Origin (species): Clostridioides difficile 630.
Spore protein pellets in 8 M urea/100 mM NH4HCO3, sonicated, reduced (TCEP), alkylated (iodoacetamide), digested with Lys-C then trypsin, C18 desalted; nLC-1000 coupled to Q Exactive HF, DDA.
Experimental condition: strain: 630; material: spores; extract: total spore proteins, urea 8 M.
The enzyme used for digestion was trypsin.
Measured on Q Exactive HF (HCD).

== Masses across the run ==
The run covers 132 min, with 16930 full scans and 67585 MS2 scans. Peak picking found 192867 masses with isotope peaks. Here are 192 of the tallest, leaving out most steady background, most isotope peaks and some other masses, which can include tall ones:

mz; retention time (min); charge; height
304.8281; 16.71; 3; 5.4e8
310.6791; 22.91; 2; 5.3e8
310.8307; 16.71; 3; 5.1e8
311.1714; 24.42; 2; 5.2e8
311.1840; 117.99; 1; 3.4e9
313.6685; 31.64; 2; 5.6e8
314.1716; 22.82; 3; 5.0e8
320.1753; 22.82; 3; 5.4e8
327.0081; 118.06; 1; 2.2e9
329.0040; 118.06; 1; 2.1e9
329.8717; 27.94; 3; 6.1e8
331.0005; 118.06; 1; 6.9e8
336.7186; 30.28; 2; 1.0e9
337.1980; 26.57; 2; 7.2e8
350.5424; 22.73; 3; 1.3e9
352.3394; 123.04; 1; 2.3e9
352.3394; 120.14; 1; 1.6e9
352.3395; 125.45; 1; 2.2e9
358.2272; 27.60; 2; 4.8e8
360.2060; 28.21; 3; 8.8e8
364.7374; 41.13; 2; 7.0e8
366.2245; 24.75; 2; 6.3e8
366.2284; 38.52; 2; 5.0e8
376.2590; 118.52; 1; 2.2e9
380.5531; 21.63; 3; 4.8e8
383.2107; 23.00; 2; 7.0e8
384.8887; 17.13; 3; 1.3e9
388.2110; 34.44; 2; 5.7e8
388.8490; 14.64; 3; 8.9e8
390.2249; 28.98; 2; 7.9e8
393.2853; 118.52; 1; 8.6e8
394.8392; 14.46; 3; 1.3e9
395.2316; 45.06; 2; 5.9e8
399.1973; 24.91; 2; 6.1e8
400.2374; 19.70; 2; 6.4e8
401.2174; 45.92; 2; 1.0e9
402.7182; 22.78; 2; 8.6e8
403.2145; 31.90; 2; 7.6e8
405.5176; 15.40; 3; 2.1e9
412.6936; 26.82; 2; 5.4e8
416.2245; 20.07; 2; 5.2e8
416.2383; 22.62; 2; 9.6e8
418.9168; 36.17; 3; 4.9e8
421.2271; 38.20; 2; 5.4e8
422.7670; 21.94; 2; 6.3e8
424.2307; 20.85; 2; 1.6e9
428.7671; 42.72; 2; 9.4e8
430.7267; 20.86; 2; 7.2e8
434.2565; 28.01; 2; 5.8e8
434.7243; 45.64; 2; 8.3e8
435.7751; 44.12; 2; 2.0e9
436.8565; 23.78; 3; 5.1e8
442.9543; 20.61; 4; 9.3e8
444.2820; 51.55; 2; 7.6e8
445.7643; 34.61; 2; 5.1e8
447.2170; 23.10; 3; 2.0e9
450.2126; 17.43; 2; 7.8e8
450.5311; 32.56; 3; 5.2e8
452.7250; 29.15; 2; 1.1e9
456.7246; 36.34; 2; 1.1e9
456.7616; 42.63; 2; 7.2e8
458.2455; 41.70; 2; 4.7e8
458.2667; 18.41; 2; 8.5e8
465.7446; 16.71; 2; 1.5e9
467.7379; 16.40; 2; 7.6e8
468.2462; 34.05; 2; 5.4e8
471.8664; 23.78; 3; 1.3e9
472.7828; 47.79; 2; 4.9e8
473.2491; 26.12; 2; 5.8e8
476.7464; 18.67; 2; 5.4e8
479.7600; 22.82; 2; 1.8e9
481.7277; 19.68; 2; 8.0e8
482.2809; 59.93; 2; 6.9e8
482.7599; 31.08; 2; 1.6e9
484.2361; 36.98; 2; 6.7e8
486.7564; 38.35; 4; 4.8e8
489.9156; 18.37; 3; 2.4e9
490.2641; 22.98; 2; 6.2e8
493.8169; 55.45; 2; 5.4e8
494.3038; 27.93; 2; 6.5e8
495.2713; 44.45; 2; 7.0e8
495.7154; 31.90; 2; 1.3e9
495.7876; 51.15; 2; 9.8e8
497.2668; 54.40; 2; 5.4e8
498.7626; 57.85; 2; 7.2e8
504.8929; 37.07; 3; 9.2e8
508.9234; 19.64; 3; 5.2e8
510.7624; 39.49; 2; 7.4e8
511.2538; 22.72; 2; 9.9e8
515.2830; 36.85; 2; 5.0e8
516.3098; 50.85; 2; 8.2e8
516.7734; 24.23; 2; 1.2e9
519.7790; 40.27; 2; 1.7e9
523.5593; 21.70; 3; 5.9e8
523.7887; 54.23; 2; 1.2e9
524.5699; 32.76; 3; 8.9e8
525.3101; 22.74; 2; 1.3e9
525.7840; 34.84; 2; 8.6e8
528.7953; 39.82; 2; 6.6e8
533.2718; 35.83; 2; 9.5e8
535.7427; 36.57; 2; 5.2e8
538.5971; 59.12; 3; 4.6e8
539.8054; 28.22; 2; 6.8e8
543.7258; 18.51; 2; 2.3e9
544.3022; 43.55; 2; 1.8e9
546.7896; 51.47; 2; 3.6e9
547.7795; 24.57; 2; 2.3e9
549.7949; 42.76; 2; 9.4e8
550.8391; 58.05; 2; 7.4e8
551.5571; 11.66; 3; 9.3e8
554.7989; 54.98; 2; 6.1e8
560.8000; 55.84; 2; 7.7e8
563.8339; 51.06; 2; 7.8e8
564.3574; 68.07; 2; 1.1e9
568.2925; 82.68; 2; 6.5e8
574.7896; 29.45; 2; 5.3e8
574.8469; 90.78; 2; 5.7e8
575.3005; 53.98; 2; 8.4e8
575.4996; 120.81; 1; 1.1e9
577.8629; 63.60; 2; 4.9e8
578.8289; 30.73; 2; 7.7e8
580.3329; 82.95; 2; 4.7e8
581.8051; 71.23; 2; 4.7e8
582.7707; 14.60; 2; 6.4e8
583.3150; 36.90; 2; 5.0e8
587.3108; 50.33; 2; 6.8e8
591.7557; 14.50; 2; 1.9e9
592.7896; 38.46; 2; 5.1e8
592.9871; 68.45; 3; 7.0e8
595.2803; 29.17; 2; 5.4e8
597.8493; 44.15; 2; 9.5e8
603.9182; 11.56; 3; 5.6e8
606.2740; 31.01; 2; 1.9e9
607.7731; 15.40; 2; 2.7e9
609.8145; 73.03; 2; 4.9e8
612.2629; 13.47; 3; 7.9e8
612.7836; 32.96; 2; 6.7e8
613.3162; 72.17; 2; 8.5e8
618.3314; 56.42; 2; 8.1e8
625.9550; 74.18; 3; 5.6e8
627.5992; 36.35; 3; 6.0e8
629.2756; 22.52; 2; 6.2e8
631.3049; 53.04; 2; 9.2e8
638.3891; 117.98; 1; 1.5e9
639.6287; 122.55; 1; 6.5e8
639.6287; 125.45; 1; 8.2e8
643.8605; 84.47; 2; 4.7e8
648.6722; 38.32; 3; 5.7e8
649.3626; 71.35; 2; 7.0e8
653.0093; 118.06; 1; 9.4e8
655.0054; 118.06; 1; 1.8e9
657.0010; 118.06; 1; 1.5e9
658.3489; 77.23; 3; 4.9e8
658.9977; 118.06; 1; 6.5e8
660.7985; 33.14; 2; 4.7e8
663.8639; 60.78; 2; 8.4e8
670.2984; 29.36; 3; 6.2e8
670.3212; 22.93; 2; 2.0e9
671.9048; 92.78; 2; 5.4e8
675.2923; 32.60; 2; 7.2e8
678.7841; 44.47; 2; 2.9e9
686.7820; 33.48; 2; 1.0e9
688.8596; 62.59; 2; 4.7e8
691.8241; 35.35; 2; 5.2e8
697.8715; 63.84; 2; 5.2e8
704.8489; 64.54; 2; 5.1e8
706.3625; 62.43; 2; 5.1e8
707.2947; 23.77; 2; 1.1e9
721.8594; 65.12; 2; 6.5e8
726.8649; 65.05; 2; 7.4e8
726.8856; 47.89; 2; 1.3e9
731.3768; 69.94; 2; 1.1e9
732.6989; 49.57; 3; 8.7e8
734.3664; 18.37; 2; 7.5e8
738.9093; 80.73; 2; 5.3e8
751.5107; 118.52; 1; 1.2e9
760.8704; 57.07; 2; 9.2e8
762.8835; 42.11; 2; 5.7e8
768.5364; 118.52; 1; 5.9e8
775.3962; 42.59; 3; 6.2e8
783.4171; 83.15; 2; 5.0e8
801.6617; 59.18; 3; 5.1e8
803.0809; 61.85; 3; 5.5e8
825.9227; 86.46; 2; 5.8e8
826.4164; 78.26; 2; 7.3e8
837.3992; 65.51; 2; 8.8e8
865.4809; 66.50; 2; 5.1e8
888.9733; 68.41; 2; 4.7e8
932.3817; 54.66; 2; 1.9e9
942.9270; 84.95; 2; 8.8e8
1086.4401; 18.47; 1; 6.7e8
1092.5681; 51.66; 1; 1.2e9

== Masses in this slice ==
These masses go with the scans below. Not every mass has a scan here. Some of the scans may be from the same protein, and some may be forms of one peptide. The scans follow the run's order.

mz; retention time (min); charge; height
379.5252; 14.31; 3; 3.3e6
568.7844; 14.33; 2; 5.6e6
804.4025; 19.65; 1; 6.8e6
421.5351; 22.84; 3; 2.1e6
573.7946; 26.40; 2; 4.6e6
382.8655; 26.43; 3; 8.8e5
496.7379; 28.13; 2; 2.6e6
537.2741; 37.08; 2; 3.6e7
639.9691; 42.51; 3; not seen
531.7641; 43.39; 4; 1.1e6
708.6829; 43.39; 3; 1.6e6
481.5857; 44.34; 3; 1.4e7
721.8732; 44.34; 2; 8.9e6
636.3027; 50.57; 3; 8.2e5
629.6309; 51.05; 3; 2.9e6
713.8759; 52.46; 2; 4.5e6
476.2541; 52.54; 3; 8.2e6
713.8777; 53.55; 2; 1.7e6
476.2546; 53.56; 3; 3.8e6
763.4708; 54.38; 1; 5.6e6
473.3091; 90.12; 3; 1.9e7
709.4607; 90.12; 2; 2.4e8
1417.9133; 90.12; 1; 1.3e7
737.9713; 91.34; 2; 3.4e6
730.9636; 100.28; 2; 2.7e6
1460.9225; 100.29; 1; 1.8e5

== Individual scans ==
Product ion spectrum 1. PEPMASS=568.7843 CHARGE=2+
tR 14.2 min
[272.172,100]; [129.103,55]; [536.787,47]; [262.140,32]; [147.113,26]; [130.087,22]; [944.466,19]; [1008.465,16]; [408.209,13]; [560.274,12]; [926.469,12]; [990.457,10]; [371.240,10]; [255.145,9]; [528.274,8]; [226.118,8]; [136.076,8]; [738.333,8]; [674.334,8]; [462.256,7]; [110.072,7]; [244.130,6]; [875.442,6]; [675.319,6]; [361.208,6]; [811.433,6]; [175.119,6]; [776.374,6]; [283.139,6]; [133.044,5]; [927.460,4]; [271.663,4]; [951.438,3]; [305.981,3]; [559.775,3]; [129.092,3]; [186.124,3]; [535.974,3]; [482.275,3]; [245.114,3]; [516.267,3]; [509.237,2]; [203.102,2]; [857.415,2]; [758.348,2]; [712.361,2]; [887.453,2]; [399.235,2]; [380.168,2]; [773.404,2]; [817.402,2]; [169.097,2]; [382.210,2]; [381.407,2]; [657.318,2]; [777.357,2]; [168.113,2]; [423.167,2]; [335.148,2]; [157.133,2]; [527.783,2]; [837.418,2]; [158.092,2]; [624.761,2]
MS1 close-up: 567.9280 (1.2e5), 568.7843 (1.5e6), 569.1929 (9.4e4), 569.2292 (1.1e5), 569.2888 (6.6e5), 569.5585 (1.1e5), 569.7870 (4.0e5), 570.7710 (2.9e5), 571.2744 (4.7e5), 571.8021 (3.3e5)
Peaks accounted for:
147.113	y1
262.140	y2
361.208	y3
462.256	y4
738.333	y6
951.438	y8
1008.465	y9
186.124	b2
399.235	b4
675.319	b6
990.457	b9
129.103	y1-H2O
130.087	y1-NH3
244.130	y2-H2O
245.114	y2-NH3
674.334	y6-CH4SO
773.404	y7-CH4SO
887.453	y8-CH4SO
944.466	y9-CH4SO
168.113	b2-H2O
169.097	b2-NH3
283.139	b3-NH3
382.210	b4-NH3
482.275	b5-CH4SO
712.361	b7-CH4SO
758.348	b7-H2O
380.168	b7-NH3^2+
811.433	b8-CH4SO
857.415	b8-H2O
272.172	a3
371.240	a4
536.787	p-CH4SO^2+
559.775	p-H2O^2+
560.274	p-NH3^2+
Ranking:
  KGNVM[Oxidation]ETVDK (very strong)
Protein: Proline--tRNA ligase 2 (proS2, Q18CD7)

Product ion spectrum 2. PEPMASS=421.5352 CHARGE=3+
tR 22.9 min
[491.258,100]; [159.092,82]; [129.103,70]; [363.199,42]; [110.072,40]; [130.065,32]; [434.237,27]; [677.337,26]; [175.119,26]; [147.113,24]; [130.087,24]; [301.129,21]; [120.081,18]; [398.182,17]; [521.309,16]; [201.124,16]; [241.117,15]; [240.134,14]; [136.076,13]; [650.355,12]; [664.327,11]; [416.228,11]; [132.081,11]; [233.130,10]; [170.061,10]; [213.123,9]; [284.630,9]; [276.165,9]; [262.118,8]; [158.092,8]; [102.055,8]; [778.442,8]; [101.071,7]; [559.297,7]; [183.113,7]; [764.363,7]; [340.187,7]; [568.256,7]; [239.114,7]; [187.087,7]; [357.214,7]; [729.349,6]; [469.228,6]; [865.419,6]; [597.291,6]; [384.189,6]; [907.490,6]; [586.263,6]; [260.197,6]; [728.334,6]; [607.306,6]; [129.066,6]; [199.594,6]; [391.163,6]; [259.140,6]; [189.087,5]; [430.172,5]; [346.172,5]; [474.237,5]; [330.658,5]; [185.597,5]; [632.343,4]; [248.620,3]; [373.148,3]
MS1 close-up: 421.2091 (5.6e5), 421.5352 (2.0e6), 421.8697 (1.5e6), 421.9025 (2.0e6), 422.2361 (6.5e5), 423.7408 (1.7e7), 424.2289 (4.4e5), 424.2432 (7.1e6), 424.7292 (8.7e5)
Peaks accounted for:
175.119	y1
276.165	y2
363.199	y3
434.237	y4
491.258	y5
677.337	y6
764.363	y7
865.419	y8
398.182	b3
199.594	b3^2+
586.263	b5
158.092	y1-NH3
259.140	y2-NH3
346.172	y3-NH3
416.228	y4-H2O
474.237	y5-NH3
330.658	y6-NH3^2+
241.117	b4-H2O^2+
568.256	b5-H2O
284.630	b5-H2O^2+
233.130	a2
101.071	int(GA-CO)
129.066	int(GA)
189.087	int(TS)
239.114	int(HT)
301.129	int(YH)
110.072	H immonium
136.076	Y immonium
159.092	W immonium
Ranking:
  PYHTSWGASTR (very strong)
Protein: Proline--tRNA ligase 2 (proS2, Q18CD7)

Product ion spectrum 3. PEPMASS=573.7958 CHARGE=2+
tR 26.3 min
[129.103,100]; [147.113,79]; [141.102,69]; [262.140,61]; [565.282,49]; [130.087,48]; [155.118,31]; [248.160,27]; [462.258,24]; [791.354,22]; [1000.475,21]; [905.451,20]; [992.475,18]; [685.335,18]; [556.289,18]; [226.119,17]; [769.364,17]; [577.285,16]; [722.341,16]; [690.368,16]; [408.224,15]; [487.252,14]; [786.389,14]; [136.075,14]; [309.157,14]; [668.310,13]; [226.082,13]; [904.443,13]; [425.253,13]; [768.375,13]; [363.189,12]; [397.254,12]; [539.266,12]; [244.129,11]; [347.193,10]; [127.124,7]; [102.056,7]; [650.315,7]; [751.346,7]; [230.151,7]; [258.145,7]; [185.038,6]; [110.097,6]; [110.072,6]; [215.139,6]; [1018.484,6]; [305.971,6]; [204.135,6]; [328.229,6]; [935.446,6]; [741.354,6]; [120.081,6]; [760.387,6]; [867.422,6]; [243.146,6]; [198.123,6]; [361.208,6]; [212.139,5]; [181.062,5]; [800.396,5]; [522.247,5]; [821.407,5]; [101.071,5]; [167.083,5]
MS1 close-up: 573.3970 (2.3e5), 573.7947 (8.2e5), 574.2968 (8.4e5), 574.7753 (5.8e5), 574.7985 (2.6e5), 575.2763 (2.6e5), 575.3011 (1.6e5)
Compared with scan 1, the neutral mass is about 10.02 Da heavier. Recurring here: scan 1's y1, y2, y3 and y4. Shifted by that mass: that scan's b6 to 685.335, b9 to 1000.475.
Peaks accounted for:
147.113	y1
262.140	y2
361.208	y3
462.258	y4
722.341	y6
821.407	y7
935.446	y8
992.475	y9
155.118	b1
212.139	b2
425.253	b4
556.289	b5
685.335	b6
786.389	b7
1000.475	b9
129.103	y1-H2O
130.087	y1-NH3
244.129	y2-H2O
309.157	b3-NH3
408.224	b4-NH3
539.266	b5-NH3
668.310	b6-NH3
768.375	b7-H2O
769.364	b7-NH3
127.124	a1
397.254	a4
565.282	p-NH3^2+
102.056	E immonium
Ranking:
  [Delta:H(2)C(2)]-KGNVMETVDK (strong)
Protein: Proline--tRNA ligase 2 (proS2, Q18CD7)

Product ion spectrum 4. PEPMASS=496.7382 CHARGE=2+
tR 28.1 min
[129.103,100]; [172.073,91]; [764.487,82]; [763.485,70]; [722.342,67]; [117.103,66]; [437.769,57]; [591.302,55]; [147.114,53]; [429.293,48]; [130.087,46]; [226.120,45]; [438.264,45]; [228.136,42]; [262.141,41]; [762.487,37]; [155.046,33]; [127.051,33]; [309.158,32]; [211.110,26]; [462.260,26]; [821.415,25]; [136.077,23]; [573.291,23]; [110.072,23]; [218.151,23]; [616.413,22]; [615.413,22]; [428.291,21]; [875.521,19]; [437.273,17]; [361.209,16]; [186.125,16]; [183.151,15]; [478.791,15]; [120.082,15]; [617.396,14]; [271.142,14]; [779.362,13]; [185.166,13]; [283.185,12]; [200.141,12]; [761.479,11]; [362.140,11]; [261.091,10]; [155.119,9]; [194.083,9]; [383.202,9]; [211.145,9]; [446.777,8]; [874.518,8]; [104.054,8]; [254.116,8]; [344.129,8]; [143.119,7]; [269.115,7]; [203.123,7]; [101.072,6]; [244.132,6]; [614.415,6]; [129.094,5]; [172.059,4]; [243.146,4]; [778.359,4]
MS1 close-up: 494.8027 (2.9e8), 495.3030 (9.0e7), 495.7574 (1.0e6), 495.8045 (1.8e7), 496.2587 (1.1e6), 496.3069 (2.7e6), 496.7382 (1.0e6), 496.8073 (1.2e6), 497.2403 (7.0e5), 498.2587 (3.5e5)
Against scan 1, this peptide measures about 144.09 Da lighter. The peaks in common include that scan's y1, y2, y3 and y4.
Peaks accounted for:
147.114	y1
262.141	y2
361.209	y3
462.260	y4
591.302	y5
722.342	y6
821.415	y7
172.073	b2
271.142	b3
129.103	y1-H2O
130.087	y1-NH3
244.132	y2-H2O
573.291	y5-H2O
155.046	b2-NH3
254.116	b3-NH3
243.146	a3
344.129	int(MET-H2O)
362.140	int(MET)
104.054	M immonium
Ranking:
  GNVMETVDK (very strong)
Protein: Proline--tRNA ligase 2 (proS2, Q18CD7)

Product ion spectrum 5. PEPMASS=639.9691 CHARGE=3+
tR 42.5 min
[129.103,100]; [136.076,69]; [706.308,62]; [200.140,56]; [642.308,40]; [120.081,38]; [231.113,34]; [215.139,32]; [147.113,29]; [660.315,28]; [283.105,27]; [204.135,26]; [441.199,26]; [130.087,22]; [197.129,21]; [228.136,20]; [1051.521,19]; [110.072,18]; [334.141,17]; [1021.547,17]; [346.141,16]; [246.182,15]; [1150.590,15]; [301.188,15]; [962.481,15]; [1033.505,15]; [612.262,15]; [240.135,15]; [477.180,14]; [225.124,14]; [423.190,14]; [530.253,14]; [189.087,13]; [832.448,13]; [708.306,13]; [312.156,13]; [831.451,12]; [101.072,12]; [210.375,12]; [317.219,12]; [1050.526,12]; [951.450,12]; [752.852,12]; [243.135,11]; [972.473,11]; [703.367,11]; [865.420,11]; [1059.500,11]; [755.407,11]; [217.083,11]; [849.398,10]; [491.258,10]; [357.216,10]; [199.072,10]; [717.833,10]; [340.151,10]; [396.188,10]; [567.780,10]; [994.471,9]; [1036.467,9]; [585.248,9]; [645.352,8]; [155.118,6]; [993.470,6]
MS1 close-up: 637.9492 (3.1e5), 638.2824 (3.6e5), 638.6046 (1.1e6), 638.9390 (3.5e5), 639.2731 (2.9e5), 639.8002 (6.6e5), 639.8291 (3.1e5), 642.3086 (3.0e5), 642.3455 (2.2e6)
Peaks accounted for:
491.258	y5
865.420	y8
1059.500	y9
530.253	y9^2+
660.315	y11^2+
752.852	y13^2+
283.105	b3-H2O
396.188	b4-H2O
110.072	H immonium
136.076	Y immonium
Ranking:
  EGNLANPYH[Carbamidomethyl]TSWGASTR (weak)
Protein: Proline--tRNA ligase 2 (proS2, Q18CD7), if the peptide is right

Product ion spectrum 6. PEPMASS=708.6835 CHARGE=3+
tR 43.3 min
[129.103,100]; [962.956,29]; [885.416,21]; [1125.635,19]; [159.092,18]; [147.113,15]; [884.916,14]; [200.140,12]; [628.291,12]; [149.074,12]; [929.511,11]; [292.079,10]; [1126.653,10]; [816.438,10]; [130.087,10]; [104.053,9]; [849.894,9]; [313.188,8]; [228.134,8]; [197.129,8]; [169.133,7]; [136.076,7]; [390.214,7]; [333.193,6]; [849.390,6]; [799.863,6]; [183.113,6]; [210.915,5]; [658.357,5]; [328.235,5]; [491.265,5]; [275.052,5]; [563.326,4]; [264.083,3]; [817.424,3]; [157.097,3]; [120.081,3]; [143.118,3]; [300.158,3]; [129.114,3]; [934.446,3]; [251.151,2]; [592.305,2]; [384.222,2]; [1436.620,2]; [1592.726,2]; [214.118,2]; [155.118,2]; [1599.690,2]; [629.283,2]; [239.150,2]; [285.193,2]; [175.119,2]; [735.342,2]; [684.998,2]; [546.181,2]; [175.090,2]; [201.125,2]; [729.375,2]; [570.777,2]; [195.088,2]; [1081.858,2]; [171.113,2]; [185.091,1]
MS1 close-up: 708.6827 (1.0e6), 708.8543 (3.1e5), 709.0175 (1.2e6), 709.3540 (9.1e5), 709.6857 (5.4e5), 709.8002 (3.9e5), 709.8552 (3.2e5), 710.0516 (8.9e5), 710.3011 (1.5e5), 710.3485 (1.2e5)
Peaks accounted for:
147.113	y1
333.193	y2
390.214	y3
491.265	y4
592.305	y5
570.777	y9^2+
628.291	y10^2+
735.342	y12^2+
799.863	y13^2+
849.390	y14^2+
884.916	y15^2+
934.446	y16^2+
962.956	y17^2+
200.140	b2
129.103	y1-H2O
130.087	y1-NH3
183.113	b2-NH3
239.150	b3-H2O
228.134	int(GVA)
285.193	int(KGV)
300.158	int(AVE)
129.114	R immonium
136.076	Y immonium
159.092	W immonium
849.894	y14^2+ 13C
885.416	y15^2+ 13C
Ranking:
  AKGVAVEVDDRDNYTTGWK (very strong)
Protein: Proline--tRNA ligase 2 (proS2, Q18CD7)

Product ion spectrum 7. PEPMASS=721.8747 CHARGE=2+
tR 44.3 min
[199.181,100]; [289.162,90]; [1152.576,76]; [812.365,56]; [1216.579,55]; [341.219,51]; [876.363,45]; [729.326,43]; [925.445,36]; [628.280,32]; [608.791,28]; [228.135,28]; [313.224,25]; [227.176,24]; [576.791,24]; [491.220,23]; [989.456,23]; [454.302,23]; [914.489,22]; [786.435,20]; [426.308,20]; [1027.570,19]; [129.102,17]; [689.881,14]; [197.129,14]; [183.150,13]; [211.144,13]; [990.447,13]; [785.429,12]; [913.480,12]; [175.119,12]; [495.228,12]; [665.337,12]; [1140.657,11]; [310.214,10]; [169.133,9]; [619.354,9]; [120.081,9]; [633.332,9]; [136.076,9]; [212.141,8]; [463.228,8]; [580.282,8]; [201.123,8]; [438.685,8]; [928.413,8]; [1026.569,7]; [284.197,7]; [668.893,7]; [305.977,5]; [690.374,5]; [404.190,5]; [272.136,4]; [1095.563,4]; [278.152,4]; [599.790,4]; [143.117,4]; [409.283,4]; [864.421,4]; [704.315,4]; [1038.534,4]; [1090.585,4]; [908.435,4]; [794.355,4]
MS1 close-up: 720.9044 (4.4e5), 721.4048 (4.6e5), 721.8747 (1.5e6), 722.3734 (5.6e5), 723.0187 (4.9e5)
Peaks accounted for:
175.119	y1
289.162	y2
404.190	y3
491.220	y4
628.280	y5
729.326	y6
876.363	y7
438.685	y7^2+
989.456	y8
495.228	y8^2+
580.282	y10^2+
1216.579	y11
608.791	y11^2+
665.337	y12^2+
227.176	b2
284.197	b3
341.219	b4
454.302	b5
272.136	y2-NH3
812.365	y7-CH4SO
925.445	y8-CH4SO
463.228	y8-CH4SO^2+
1038.534	y9-CH4SO
1152.576	y11-CH4SO
576.791	y11-CH4SO^2+
599.790	y11-H2O^2+
633.332	y12-CH4SO^2+
1090.585	b11-CH4SO
199.181	a2
313.224	a4
426.308	a5
689.881	p-CH4SO^2+
228.135	int(IGG)
Ranking:
  LIGGLIM[Oxidation]THSDNR (very strong)
Protein: Proline--tRNA ligase 2 (proS2, Q18CD7)

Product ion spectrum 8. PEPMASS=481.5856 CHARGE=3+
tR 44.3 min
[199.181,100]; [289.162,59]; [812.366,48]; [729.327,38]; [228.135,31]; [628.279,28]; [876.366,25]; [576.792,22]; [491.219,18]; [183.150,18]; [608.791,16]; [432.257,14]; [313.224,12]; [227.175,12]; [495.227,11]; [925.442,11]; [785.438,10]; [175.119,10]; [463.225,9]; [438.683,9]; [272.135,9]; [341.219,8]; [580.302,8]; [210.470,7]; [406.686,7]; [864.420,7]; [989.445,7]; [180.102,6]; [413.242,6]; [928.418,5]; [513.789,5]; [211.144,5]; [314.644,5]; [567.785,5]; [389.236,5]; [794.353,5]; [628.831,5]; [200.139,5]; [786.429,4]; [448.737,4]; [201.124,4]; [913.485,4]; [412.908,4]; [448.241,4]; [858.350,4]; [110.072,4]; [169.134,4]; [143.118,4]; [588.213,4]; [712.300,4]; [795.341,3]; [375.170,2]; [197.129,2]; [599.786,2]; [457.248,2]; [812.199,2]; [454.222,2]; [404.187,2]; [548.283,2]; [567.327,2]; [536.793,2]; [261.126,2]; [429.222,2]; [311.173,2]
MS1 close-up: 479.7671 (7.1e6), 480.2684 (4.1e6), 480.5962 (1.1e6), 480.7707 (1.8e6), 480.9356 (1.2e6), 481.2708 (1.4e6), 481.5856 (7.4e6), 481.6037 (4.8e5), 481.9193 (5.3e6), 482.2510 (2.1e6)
Same neutral mass as scan 7, at another charge and at about the same time. Shared peaks include scan 7's y4, y5, y6, y7, y7^2+, y8, y8^2+ and y11^2+.
Peaks accounted for:
175.119	y1
289.162	y2
404.187	y3
491.219	y4
628.279	y5
314.644	y5^2+
729.327	y6
876.366	y7
438.683	y7^2+
989.445	y8
495.227	y8^2+
608.791	y11^2+
227.175	b2
341.219	b4
272.135	y2-NH3
712.300	y6-NH3
812.366	y7-CH4SO
858.350	y7-H2O
406.686	y7-CH4SO^2+
925.442	y8-CH4SO
463.225	y8-CH4SO^2+
576.792	y11-CH4SO^2+
599.786	y11-H2O^2+
199.181	a2
313.224	a4
228.135	int(IGG)
261.126	int(IM[Oxidation])
110.072	H immonium
Ranking:
  LIGGLIM[Oxidation]THSDNR (very strong)
Protein: Proline--tRNA ligase 2 (proS2, Q18CD7)

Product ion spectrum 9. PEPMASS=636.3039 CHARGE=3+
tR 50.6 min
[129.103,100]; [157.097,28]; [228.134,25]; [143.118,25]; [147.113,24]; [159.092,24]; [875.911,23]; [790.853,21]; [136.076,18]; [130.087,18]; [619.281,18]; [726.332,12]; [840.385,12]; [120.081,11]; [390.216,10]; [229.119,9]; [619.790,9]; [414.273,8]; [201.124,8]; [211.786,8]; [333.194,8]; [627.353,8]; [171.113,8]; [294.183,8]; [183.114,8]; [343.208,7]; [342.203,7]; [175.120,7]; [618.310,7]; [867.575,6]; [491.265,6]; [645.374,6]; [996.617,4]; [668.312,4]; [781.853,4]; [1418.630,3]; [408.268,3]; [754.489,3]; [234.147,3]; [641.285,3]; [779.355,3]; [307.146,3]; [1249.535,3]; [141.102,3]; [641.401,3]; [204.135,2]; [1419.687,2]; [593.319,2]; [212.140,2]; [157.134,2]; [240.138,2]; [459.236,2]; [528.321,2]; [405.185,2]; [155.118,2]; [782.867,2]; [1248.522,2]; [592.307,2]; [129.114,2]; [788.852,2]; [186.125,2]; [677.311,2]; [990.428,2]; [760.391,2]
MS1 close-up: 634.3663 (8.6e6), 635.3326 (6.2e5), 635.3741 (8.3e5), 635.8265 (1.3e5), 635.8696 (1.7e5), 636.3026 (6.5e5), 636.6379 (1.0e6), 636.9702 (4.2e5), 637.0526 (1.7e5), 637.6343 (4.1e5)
Peaks accounted for:
147.113	y1
333.194	y2
390.216	y3
491.265	y4
592.307	y5
619.281	y10^2+
726.332	y12^2+
790.853	y13^2+
840.385	y14^2+
875.911	y15^2+
157.097	b2
228.134	b3
130.087	y1-NH3
781.853	y13-H2O^2+
779.355	b15-NH3^2+
129.103	a2
143.118	int(VA-CO)
171.113	int(VA)
201.124	int(VE-CO)
229.119	int(VE)
129.114	R immonium
136.076	Y immonium
159.092	W immonium
Ranking:
  GVAVEVDD[Dehydrated]RDNYTTGWK (weak)
  GVAVEVDDRD[Dehydrated]NYTTGWK (weak)
  GVAVEVD[Dehydrated]DRDNYTTGWK (very weak)
Protein: Proline--tRNA ligase 2 (proS2, Q18CD7)

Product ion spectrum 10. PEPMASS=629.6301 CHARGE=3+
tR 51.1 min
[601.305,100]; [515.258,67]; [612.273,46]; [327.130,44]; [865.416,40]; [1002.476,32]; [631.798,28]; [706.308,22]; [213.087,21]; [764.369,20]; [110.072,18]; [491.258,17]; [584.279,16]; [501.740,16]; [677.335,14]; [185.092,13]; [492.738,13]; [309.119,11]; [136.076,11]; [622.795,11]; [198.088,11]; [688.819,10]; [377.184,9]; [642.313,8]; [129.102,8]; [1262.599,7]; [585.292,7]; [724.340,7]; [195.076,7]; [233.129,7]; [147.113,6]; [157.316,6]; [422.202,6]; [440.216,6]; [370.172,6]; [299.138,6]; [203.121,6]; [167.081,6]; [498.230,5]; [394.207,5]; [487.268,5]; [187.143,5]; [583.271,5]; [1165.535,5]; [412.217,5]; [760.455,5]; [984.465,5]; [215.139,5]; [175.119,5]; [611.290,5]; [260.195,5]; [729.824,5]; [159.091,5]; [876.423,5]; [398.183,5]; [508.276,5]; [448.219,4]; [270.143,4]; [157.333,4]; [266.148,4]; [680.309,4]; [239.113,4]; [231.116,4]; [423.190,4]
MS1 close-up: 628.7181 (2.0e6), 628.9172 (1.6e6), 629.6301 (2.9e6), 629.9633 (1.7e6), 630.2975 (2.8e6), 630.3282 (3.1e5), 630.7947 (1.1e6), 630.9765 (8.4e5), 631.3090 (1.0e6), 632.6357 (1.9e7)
Relative to scan 2, the neutral mass is about 624.28 Da heavier. The peaks in common include that scan's y1, y5, y6, y7 and y8.
Peaks accounted for:
175.119	y1
491.258	y5
677.335	y6
764.369	y7
865.416	y8
1002.476	y9
501.740	y9^2+
1165.535	y10
583.271	y10^2+
1262.599	y11
631.798	y11^2+
688.819	y12^2+
724.340	y13^2+
213.087	b2
327.130	b3
440.216	b4
984.465	y9-H2O
492.738	y9-H2O^2+
622.795	y11-H2O^2+
680.309	y12-NH3^2+
195.076	b2-H2O
309.119	b3-H2O
422.202	b4-H2O
423.190	b4-NH3
185.092	a2
299.138	a3
412.217	a4
239.113	int(HT)
398.183	int(PYH)
110.072	H immonium
136.076	Y immonium
159.091	W immonium
Ranking:
  [Delta:H(2)C(2)]-EGNLANPYHTSWGASTR (strong)
Protein: Proline--tRNA ligase 2 (proS2, Q18CD7)

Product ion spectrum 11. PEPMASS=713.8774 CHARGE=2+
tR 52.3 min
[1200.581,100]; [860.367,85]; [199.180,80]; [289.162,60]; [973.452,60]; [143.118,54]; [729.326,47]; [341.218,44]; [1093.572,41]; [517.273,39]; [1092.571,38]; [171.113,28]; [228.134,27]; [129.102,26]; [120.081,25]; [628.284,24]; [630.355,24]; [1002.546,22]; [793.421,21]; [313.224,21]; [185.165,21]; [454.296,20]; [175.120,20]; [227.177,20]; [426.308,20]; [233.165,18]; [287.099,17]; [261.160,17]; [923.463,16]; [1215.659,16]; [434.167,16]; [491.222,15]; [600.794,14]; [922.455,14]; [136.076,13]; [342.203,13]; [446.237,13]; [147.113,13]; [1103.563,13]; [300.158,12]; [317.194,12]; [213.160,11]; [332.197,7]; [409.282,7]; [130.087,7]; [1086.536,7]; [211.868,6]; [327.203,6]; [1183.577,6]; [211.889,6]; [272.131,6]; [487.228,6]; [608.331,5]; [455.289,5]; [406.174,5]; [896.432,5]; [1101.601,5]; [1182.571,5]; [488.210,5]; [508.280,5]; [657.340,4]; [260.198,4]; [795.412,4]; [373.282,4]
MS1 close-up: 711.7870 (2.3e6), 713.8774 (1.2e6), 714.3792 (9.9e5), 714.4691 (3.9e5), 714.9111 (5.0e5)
Compared with scan 7, this peptide measures about 15.99 Da lighter. Shared peaks include that scan's b2, b4, b5, y1, y2, y4, y5 and y6. Moved by the same mass, divided by the ion's charge: that scan's y7 to 860.367, y8 to 973.452, y8^2+ to 487.228, y11 to 1200.581, y11^2+ to 600.794.
Peaks accounted for:
175.120	y1
289.162	y2
491.222	y4
628.284	y5
729.326	y6
860.367	y7
973.452	y8
487.228	y8^2+
1086.536	y9
1200.581	y11
600.794	y11^2+
657.340	y12^2+
227.177	b2
341.218	b4
454.296	b5
272.131	y2-NH3
1182.571	y11-H2O
199.180	a2
313.224	a4
426.308	a5
143.118	int(IG-CO)
171.113	int(IG)
228.134	int(IGG)
1183.577	y11-H2O 13C
Ranking:
  LIGGLIMTHSDNR (very strong)
Protein: Proline--tRNA ligase 2 (proS2, Q18CD7)

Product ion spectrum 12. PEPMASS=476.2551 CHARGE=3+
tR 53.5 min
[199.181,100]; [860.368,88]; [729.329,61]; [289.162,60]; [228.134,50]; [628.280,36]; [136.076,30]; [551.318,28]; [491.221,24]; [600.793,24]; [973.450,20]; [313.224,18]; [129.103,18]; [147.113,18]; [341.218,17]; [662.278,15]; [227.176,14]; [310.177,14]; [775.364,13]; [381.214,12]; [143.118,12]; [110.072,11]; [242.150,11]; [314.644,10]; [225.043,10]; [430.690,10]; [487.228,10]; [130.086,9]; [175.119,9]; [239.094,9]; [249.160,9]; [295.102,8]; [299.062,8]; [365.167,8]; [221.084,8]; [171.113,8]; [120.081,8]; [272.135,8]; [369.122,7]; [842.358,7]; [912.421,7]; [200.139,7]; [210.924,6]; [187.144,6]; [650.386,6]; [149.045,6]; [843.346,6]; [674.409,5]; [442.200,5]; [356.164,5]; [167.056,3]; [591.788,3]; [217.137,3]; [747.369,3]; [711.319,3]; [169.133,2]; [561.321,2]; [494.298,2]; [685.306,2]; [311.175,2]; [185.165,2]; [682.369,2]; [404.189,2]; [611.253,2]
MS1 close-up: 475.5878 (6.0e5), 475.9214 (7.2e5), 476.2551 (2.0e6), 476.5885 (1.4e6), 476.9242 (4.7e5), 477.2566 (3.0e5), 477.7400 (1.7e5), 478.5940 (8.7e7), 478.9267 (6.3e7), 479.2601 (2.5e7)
Same neutral mass as scan 11, at another charge. Recurring here: scan 11's y2, y4, y5, y6, y7, y8, y8^2+ and y11^2+.
Peaks accounted for:
175.119	y1
289.162	y2
404.189	y3
491.221	y4
628.280	y5
314.644	y5^2+
729.329	y6
365.167	y6^2+
860.368	y7
430.690	y7^2+
973.450	y8
487.228	y8^2+
600.793	y11^2+
227.176	b2
341.218	b4
272.135	y2-NH3
611.253	y5-NH3
711.319	y6-H2O
356.164	y6-H2O^2+
842.358	y7-H2O
843.346	y7-NH3
591.788	y11-H2O^2+
199.181	a2
313.224	a4
143.118	int(IG-CO)
171.113	int(IG)
228.134	int(IGG)
110.072	H immonium
Ranking:
  LIGGLIMTHSDNR (very strong)
Protein: Proline--tRNA ligase 2 (proS2, Q18CD7)

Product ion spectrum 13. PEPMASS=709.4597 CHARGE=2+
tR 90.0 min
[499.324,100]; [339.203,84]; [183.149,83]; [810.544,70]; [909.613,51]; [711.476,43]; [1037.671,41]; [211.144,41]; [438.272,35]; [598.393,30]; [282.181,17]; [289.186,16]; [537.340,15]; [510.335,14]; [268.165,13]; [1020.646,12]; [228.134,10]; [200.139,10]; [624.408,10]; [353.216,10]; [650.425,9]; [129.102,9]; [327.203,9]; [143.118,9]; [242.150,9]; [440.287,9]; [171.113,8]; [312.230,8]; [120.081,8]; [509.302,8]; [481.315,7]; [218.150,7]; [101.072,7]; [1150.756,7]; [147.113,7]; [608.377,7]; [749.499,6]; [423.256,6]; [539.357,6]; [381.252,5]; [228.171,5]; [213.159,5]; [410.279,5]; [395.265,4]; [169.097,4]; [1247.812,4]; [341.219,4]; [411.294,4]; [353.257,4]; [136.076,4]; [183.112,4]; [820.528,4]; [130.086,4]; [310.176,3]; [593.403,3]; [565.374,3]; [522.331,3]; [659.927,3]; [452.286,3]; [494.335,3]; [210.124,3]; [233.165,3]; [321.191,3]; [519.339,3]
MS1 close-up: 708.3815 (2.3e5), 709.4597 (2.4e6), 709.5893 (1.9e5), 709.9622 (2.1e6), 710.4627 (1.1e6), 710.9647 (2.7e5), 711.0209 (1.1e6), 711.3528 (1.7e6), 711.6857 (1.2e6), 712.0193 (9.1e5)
Peaks accounted for:
147.113	y1
218.150	y2
289.186	y3
499.324	y5
598.393	y6
711.476	y7
810.544	y8
909.613	y9
1037.671	y10
519.339	y10^2+
1150.756	y11
1247.812	y12
624.408	y12^2+
659.927	y13^2+
171.113	b2
268.165	b3
381.252	b4
608.377	b6
820.528	b8
129.102	y1-H2O
130.086	y1-NH3
200.139	y2-H2O
1020.646	y10-NH3
143.118	a2
353.257	a4
169.097	int(AP)
183.149	int(PI-CO)
211.144	int(PI)
213.159	int(VI)
228.134	int(QV)
242.150	int(IQ)
282.181	int(API)
312.230	int(VVI)
327.203	int(QVV)
339.203	int(PIQ)
341.219	int(IQV)
353.216	int(PIAA)
411.294	int(VVIV)
438.272	int(PIQV)
440.287	int(IQVV)
537.340	int(PIQVV)
650.425	int(PIQVVI)
101.072	Q immonium
Ranking:
  VAPIQVVIVPIAAK (very strong)
Protein: Proline--tRNA ligase 2 (proS2, Q18CD7)

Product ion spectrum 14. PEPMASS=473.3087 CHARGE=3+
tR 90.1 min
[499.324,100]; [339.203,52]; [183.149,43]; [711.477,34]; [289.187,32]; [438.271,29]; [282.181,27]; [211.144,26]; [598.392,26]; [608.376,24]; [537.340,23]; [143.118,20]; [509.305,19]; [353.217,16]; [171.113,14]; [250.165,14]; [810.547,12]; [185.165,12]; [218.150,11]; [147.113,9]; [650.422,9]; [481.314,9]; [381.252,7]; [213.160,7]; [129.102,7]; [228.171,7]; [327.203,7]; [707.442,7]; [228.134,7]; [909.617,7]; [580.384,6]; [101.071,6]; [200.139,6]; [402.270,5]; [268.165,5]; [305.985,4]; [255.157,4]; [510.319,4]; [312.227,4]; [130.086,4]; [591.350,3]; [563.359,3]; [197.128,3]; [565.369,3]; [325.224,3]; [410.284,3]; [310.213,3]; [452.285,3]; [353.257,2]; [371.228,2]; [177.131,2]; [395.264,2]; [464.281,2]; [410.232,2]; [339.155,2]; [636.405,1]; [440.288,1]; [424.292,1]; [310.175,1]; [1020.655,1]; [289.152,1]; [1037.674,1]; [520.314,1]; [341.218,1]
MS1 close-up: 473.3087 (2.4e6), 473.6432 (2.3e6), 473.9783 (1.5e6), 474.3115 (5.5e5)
Same neutral mass as scan 13, in a different charge state and at about the same time. The peaks in common include that scan's y2, y3, y5, y6, y7, y8, y9 and y10.
Peaks accounted for:
147.113	y1
218.150	y2
289.187	y3
402.270	y4
499.324	y5
250.165	y5^2+
598.392	y6
711.477	y7
810.547	y8
909.617	y9
1037.674	y10
440.288	y13^3+
171.113	b2
268.165	b3
381.252	b4
509.305	b5
608.376	b6
707.442	b7
129.102	y1-H2O
130.086	y1-NH3
200.139	y2-H2O
1020.655	y10-NH3
591.350	b6-NH3
143.118	a2
353.257	a4
481.314	a5
580.384	a6
183.149	int(PI-CO)
185.165	int(VI-CO)
197.128	int(VP)
211.144	int(PI)
213.160	int(VI)
228.134	int(QV)
282.181	int(API)
310.213	int(IVP)
312.227	int(VVI)
327.203	int(QVV)
339.203	int(PIQ)
341.218	int(IQV)
353.217	int(PIAA)
438.271	int(PIQV)
537.340	int(PIQVV)
650.422	int(PIQVVI)
101.071	Q immonium
Ranking:
  VAPIQVVIVPIAAK (very strong)
Protein: Proline--tRNA ligase 2 (proS2, Q18CD7)

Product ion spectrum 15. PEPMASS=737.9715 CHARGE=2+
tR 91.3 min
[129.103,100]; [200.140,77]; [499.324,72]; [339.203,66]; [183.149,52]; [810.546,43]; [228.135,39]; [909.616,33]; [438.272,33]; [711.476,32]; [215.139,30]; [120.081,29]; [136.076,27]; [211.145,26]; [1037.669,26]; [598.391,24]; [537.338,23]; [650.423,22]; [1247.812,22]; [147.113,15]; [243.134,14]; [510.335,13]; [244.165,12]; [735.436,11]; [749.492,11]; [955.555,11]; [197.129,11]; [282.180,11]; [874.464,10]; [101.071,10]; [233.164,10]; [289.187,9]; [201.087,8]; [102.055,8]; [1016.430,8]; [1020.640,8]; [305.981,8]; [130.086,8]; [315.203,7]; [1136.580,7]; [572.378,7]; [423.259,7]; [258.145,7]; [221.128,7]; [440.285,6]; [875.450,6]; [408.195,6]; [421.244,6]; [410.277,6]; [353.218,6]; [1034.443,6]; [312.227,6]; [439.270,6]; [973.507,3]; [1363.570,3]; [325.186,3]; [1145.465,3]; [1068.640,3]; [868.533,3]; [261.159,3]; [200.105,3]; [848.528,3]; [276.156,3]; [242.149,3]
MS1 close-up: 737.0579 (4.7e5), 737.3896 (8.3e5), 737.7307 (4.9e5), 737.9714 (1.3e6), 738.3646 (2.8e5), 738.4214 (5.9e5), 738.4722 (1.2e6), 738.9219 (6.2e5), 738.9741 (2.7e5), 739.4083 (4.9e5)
Against scan 13, the neutral mass is about 57.02 Da heavier. Recurring here: that scan's y3, y5, y6, y7, y8, y9, y10 and y12. Shifted by that mass: that scan's b2 to 228.135, b3 to 325.186, b4 to 438.272.
Peaks accounted for:
147.113	y1
289.187	y3
499.324	y5
598.391	y6
711.476	y7
810.546	y8
909.616	y9
1037.669	y10
1247.812	y12
228.135	b2
325.186	b3
438.272	b4
130.086	y1-NH3
1020.640	y10-NH3
129.103	a1
200.140	a2
410.277	a4
183.149	int(PI-CO)
197.129	int(VP)
211.145	int(PI)
242.149	int(IQ)
282.180	int(API)
312.227	int(VVI)
339.203	int(PIQ)
353.218	int(PIAA)
440.285	int(IQVV)
537.338	int(PIQVV)
650.423	int(PIQVVI)
101.071	Q immonium
Ranking:
  [Carbamidomethyl]-VAPIQVVIVPIAAK (moderate)
Protein: Proline--tRNA ligase 2 (proS2, Q18CD7), if the peptide is right

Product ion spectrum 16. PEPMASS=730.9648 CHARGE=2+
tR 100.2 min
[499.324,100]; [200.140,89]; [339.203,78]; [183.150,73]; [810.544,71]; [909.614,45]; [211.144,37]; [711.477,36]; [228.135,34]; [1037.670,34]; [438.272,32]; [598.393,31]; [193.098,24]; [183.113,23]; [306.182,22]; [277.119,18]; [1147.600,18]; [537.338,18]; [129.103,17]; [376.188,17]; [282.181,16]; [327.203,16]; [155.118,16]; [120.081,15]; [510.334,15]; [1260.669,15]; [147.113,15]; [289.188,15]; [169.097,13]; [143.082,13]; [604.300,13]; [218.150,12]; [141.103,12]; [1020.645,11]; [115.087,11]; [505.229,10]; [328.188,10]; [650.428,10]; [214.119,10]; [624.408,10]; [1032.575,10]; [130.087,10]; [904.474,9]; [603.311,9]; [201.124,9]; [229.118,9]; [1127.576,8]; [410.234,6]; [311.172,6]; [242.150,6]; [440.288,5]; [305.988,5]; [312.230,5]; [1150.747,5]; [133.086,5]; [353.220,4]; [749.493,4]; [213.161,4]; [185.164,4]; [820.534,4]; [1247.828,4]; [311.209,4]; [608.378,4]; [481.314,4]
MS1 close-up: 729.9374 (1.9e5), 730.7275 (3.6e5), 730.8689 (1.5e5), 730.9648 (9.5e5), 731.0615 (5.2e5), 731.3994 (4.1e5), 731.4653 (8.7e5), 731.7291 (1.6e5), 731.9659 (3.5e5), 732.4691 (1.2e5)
Against scan 13, the neutral mass is about 43.01 Da heavier. Shared peaks include that scan's y5, y6, y7, y8, y9, y10, y11 and y12^2+. Moved by the same mass: scan 13's b2 to 214.119, b3 to 311.172.
Peaks accounted for:
147.113	y1
218.150	y2
289.188	y3
499.324	y5
598.393	y6
711.477	y7
810.544	y8
909.614	y9
1037.670	y10
1150.747	y11
624.408	y12^2+
143.082	b1
214.119	b2
311.172	b3
129.103	y1-H2O
130.087	y1-NH3
200.140	y2-H2O
201.124	y2-NH3
1020.645	y10-NH3
115.087	a1
282.181	int(API)
312.230	int(VVI)
327.203	int(QVV)
339.203	int(PIQ)
353.220	int(PIAA)
438.272	int(PIQV)
440.288	int(IQVV)
537.338	int(PIQVV)
650.428	int(PIQVVI)
Ranking:
  [Carbamyl]-VAPIQVVIVPIAAK (strong)
Protein: Proline--tRNA ligase 2 (proS2, Q18CD7)

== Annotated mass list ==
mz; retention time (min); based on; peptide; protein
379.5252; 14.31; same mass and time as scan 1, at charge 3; KGNVM[Oxidation]ETVDK; proS2
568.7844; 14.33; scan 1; KGNVM[Oxidation]ETVDK; proS2
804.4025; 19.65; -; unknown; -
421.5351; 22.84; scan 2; PYHTSWGASTR; proS2
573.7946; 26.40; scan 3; [Delta:H(2)C(2)]-KGNVMETVDK; proS2
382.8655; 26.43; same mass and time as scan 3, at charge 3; [Delta:H(2)C(2)]-KGNVMETVDK; proS2
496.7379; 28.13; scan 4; GNVMETVDK; proS2
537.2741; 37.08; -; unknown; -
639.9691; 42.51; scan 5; EGNLANPYH[Carbamidomethyl]TSWGASTR (only a guess); proS2, if the peptide is right
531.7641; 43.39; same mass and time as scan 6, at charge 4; AKGVAVEVDDRDNYTTGWK; proS2
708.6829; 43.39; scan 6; AKGVAVEVDDRDNYTTGWK; proS2
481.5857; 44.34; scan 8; LIGGLIM[Oxidation]THSDNR; proS2
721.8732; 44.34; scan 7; LIGGLIM[Oxidation]THSDNR; proS2
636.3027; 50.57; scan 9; GVAVEVDD[Dehydrated]RDNYTTGWK (site uncertain); proS2
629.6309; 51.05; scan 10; [Delta:H(2)C(2)]-EGNLANPYHTSWGASTR; proS2
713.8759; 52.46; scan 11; LIGGLIMTHSDNR; proS2
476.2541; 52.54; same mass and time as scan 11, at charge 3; LIGGLIMTHSDNR; proS2
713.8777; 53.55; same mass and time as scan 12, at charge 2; LIGGLIMTHSDNR; proS2
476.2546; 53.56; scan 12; LIGGLIMTHSDNR; proS2
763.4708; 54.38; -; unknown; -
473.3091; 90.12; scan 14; VAPIQVVIVPIAAK; proS2
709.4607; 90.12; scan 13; VAPIQVVIVPIAAK; proS2
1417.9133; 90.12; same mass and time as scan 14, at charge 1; VAPIQVVIVPIAAK; proS2
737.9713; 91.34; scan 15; [Carbamidomethyl]-VAPIQVVIVPIAAK (uncertain); proS2, if the peptide is right
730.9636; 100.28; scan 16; [Carbamyl]-VAPIQVVIVPIAAK; proS2
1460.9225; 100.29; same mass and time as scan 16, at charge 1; [Carbamyl]-VAPIQVVIVPIAAK; proS2

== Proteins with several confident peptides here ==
- Scans 1, 2, 3, 4, 6, 7, 8, 9, 10, 11, 12, 13, 14 and 16: 8 peptides of Proline--tRNA ligase 2 (proS2, Q18CD7). These scans cover residues 253-282, 290-313 and 320-338 of its 481 residues. Scans 5 and 15 may belong here too.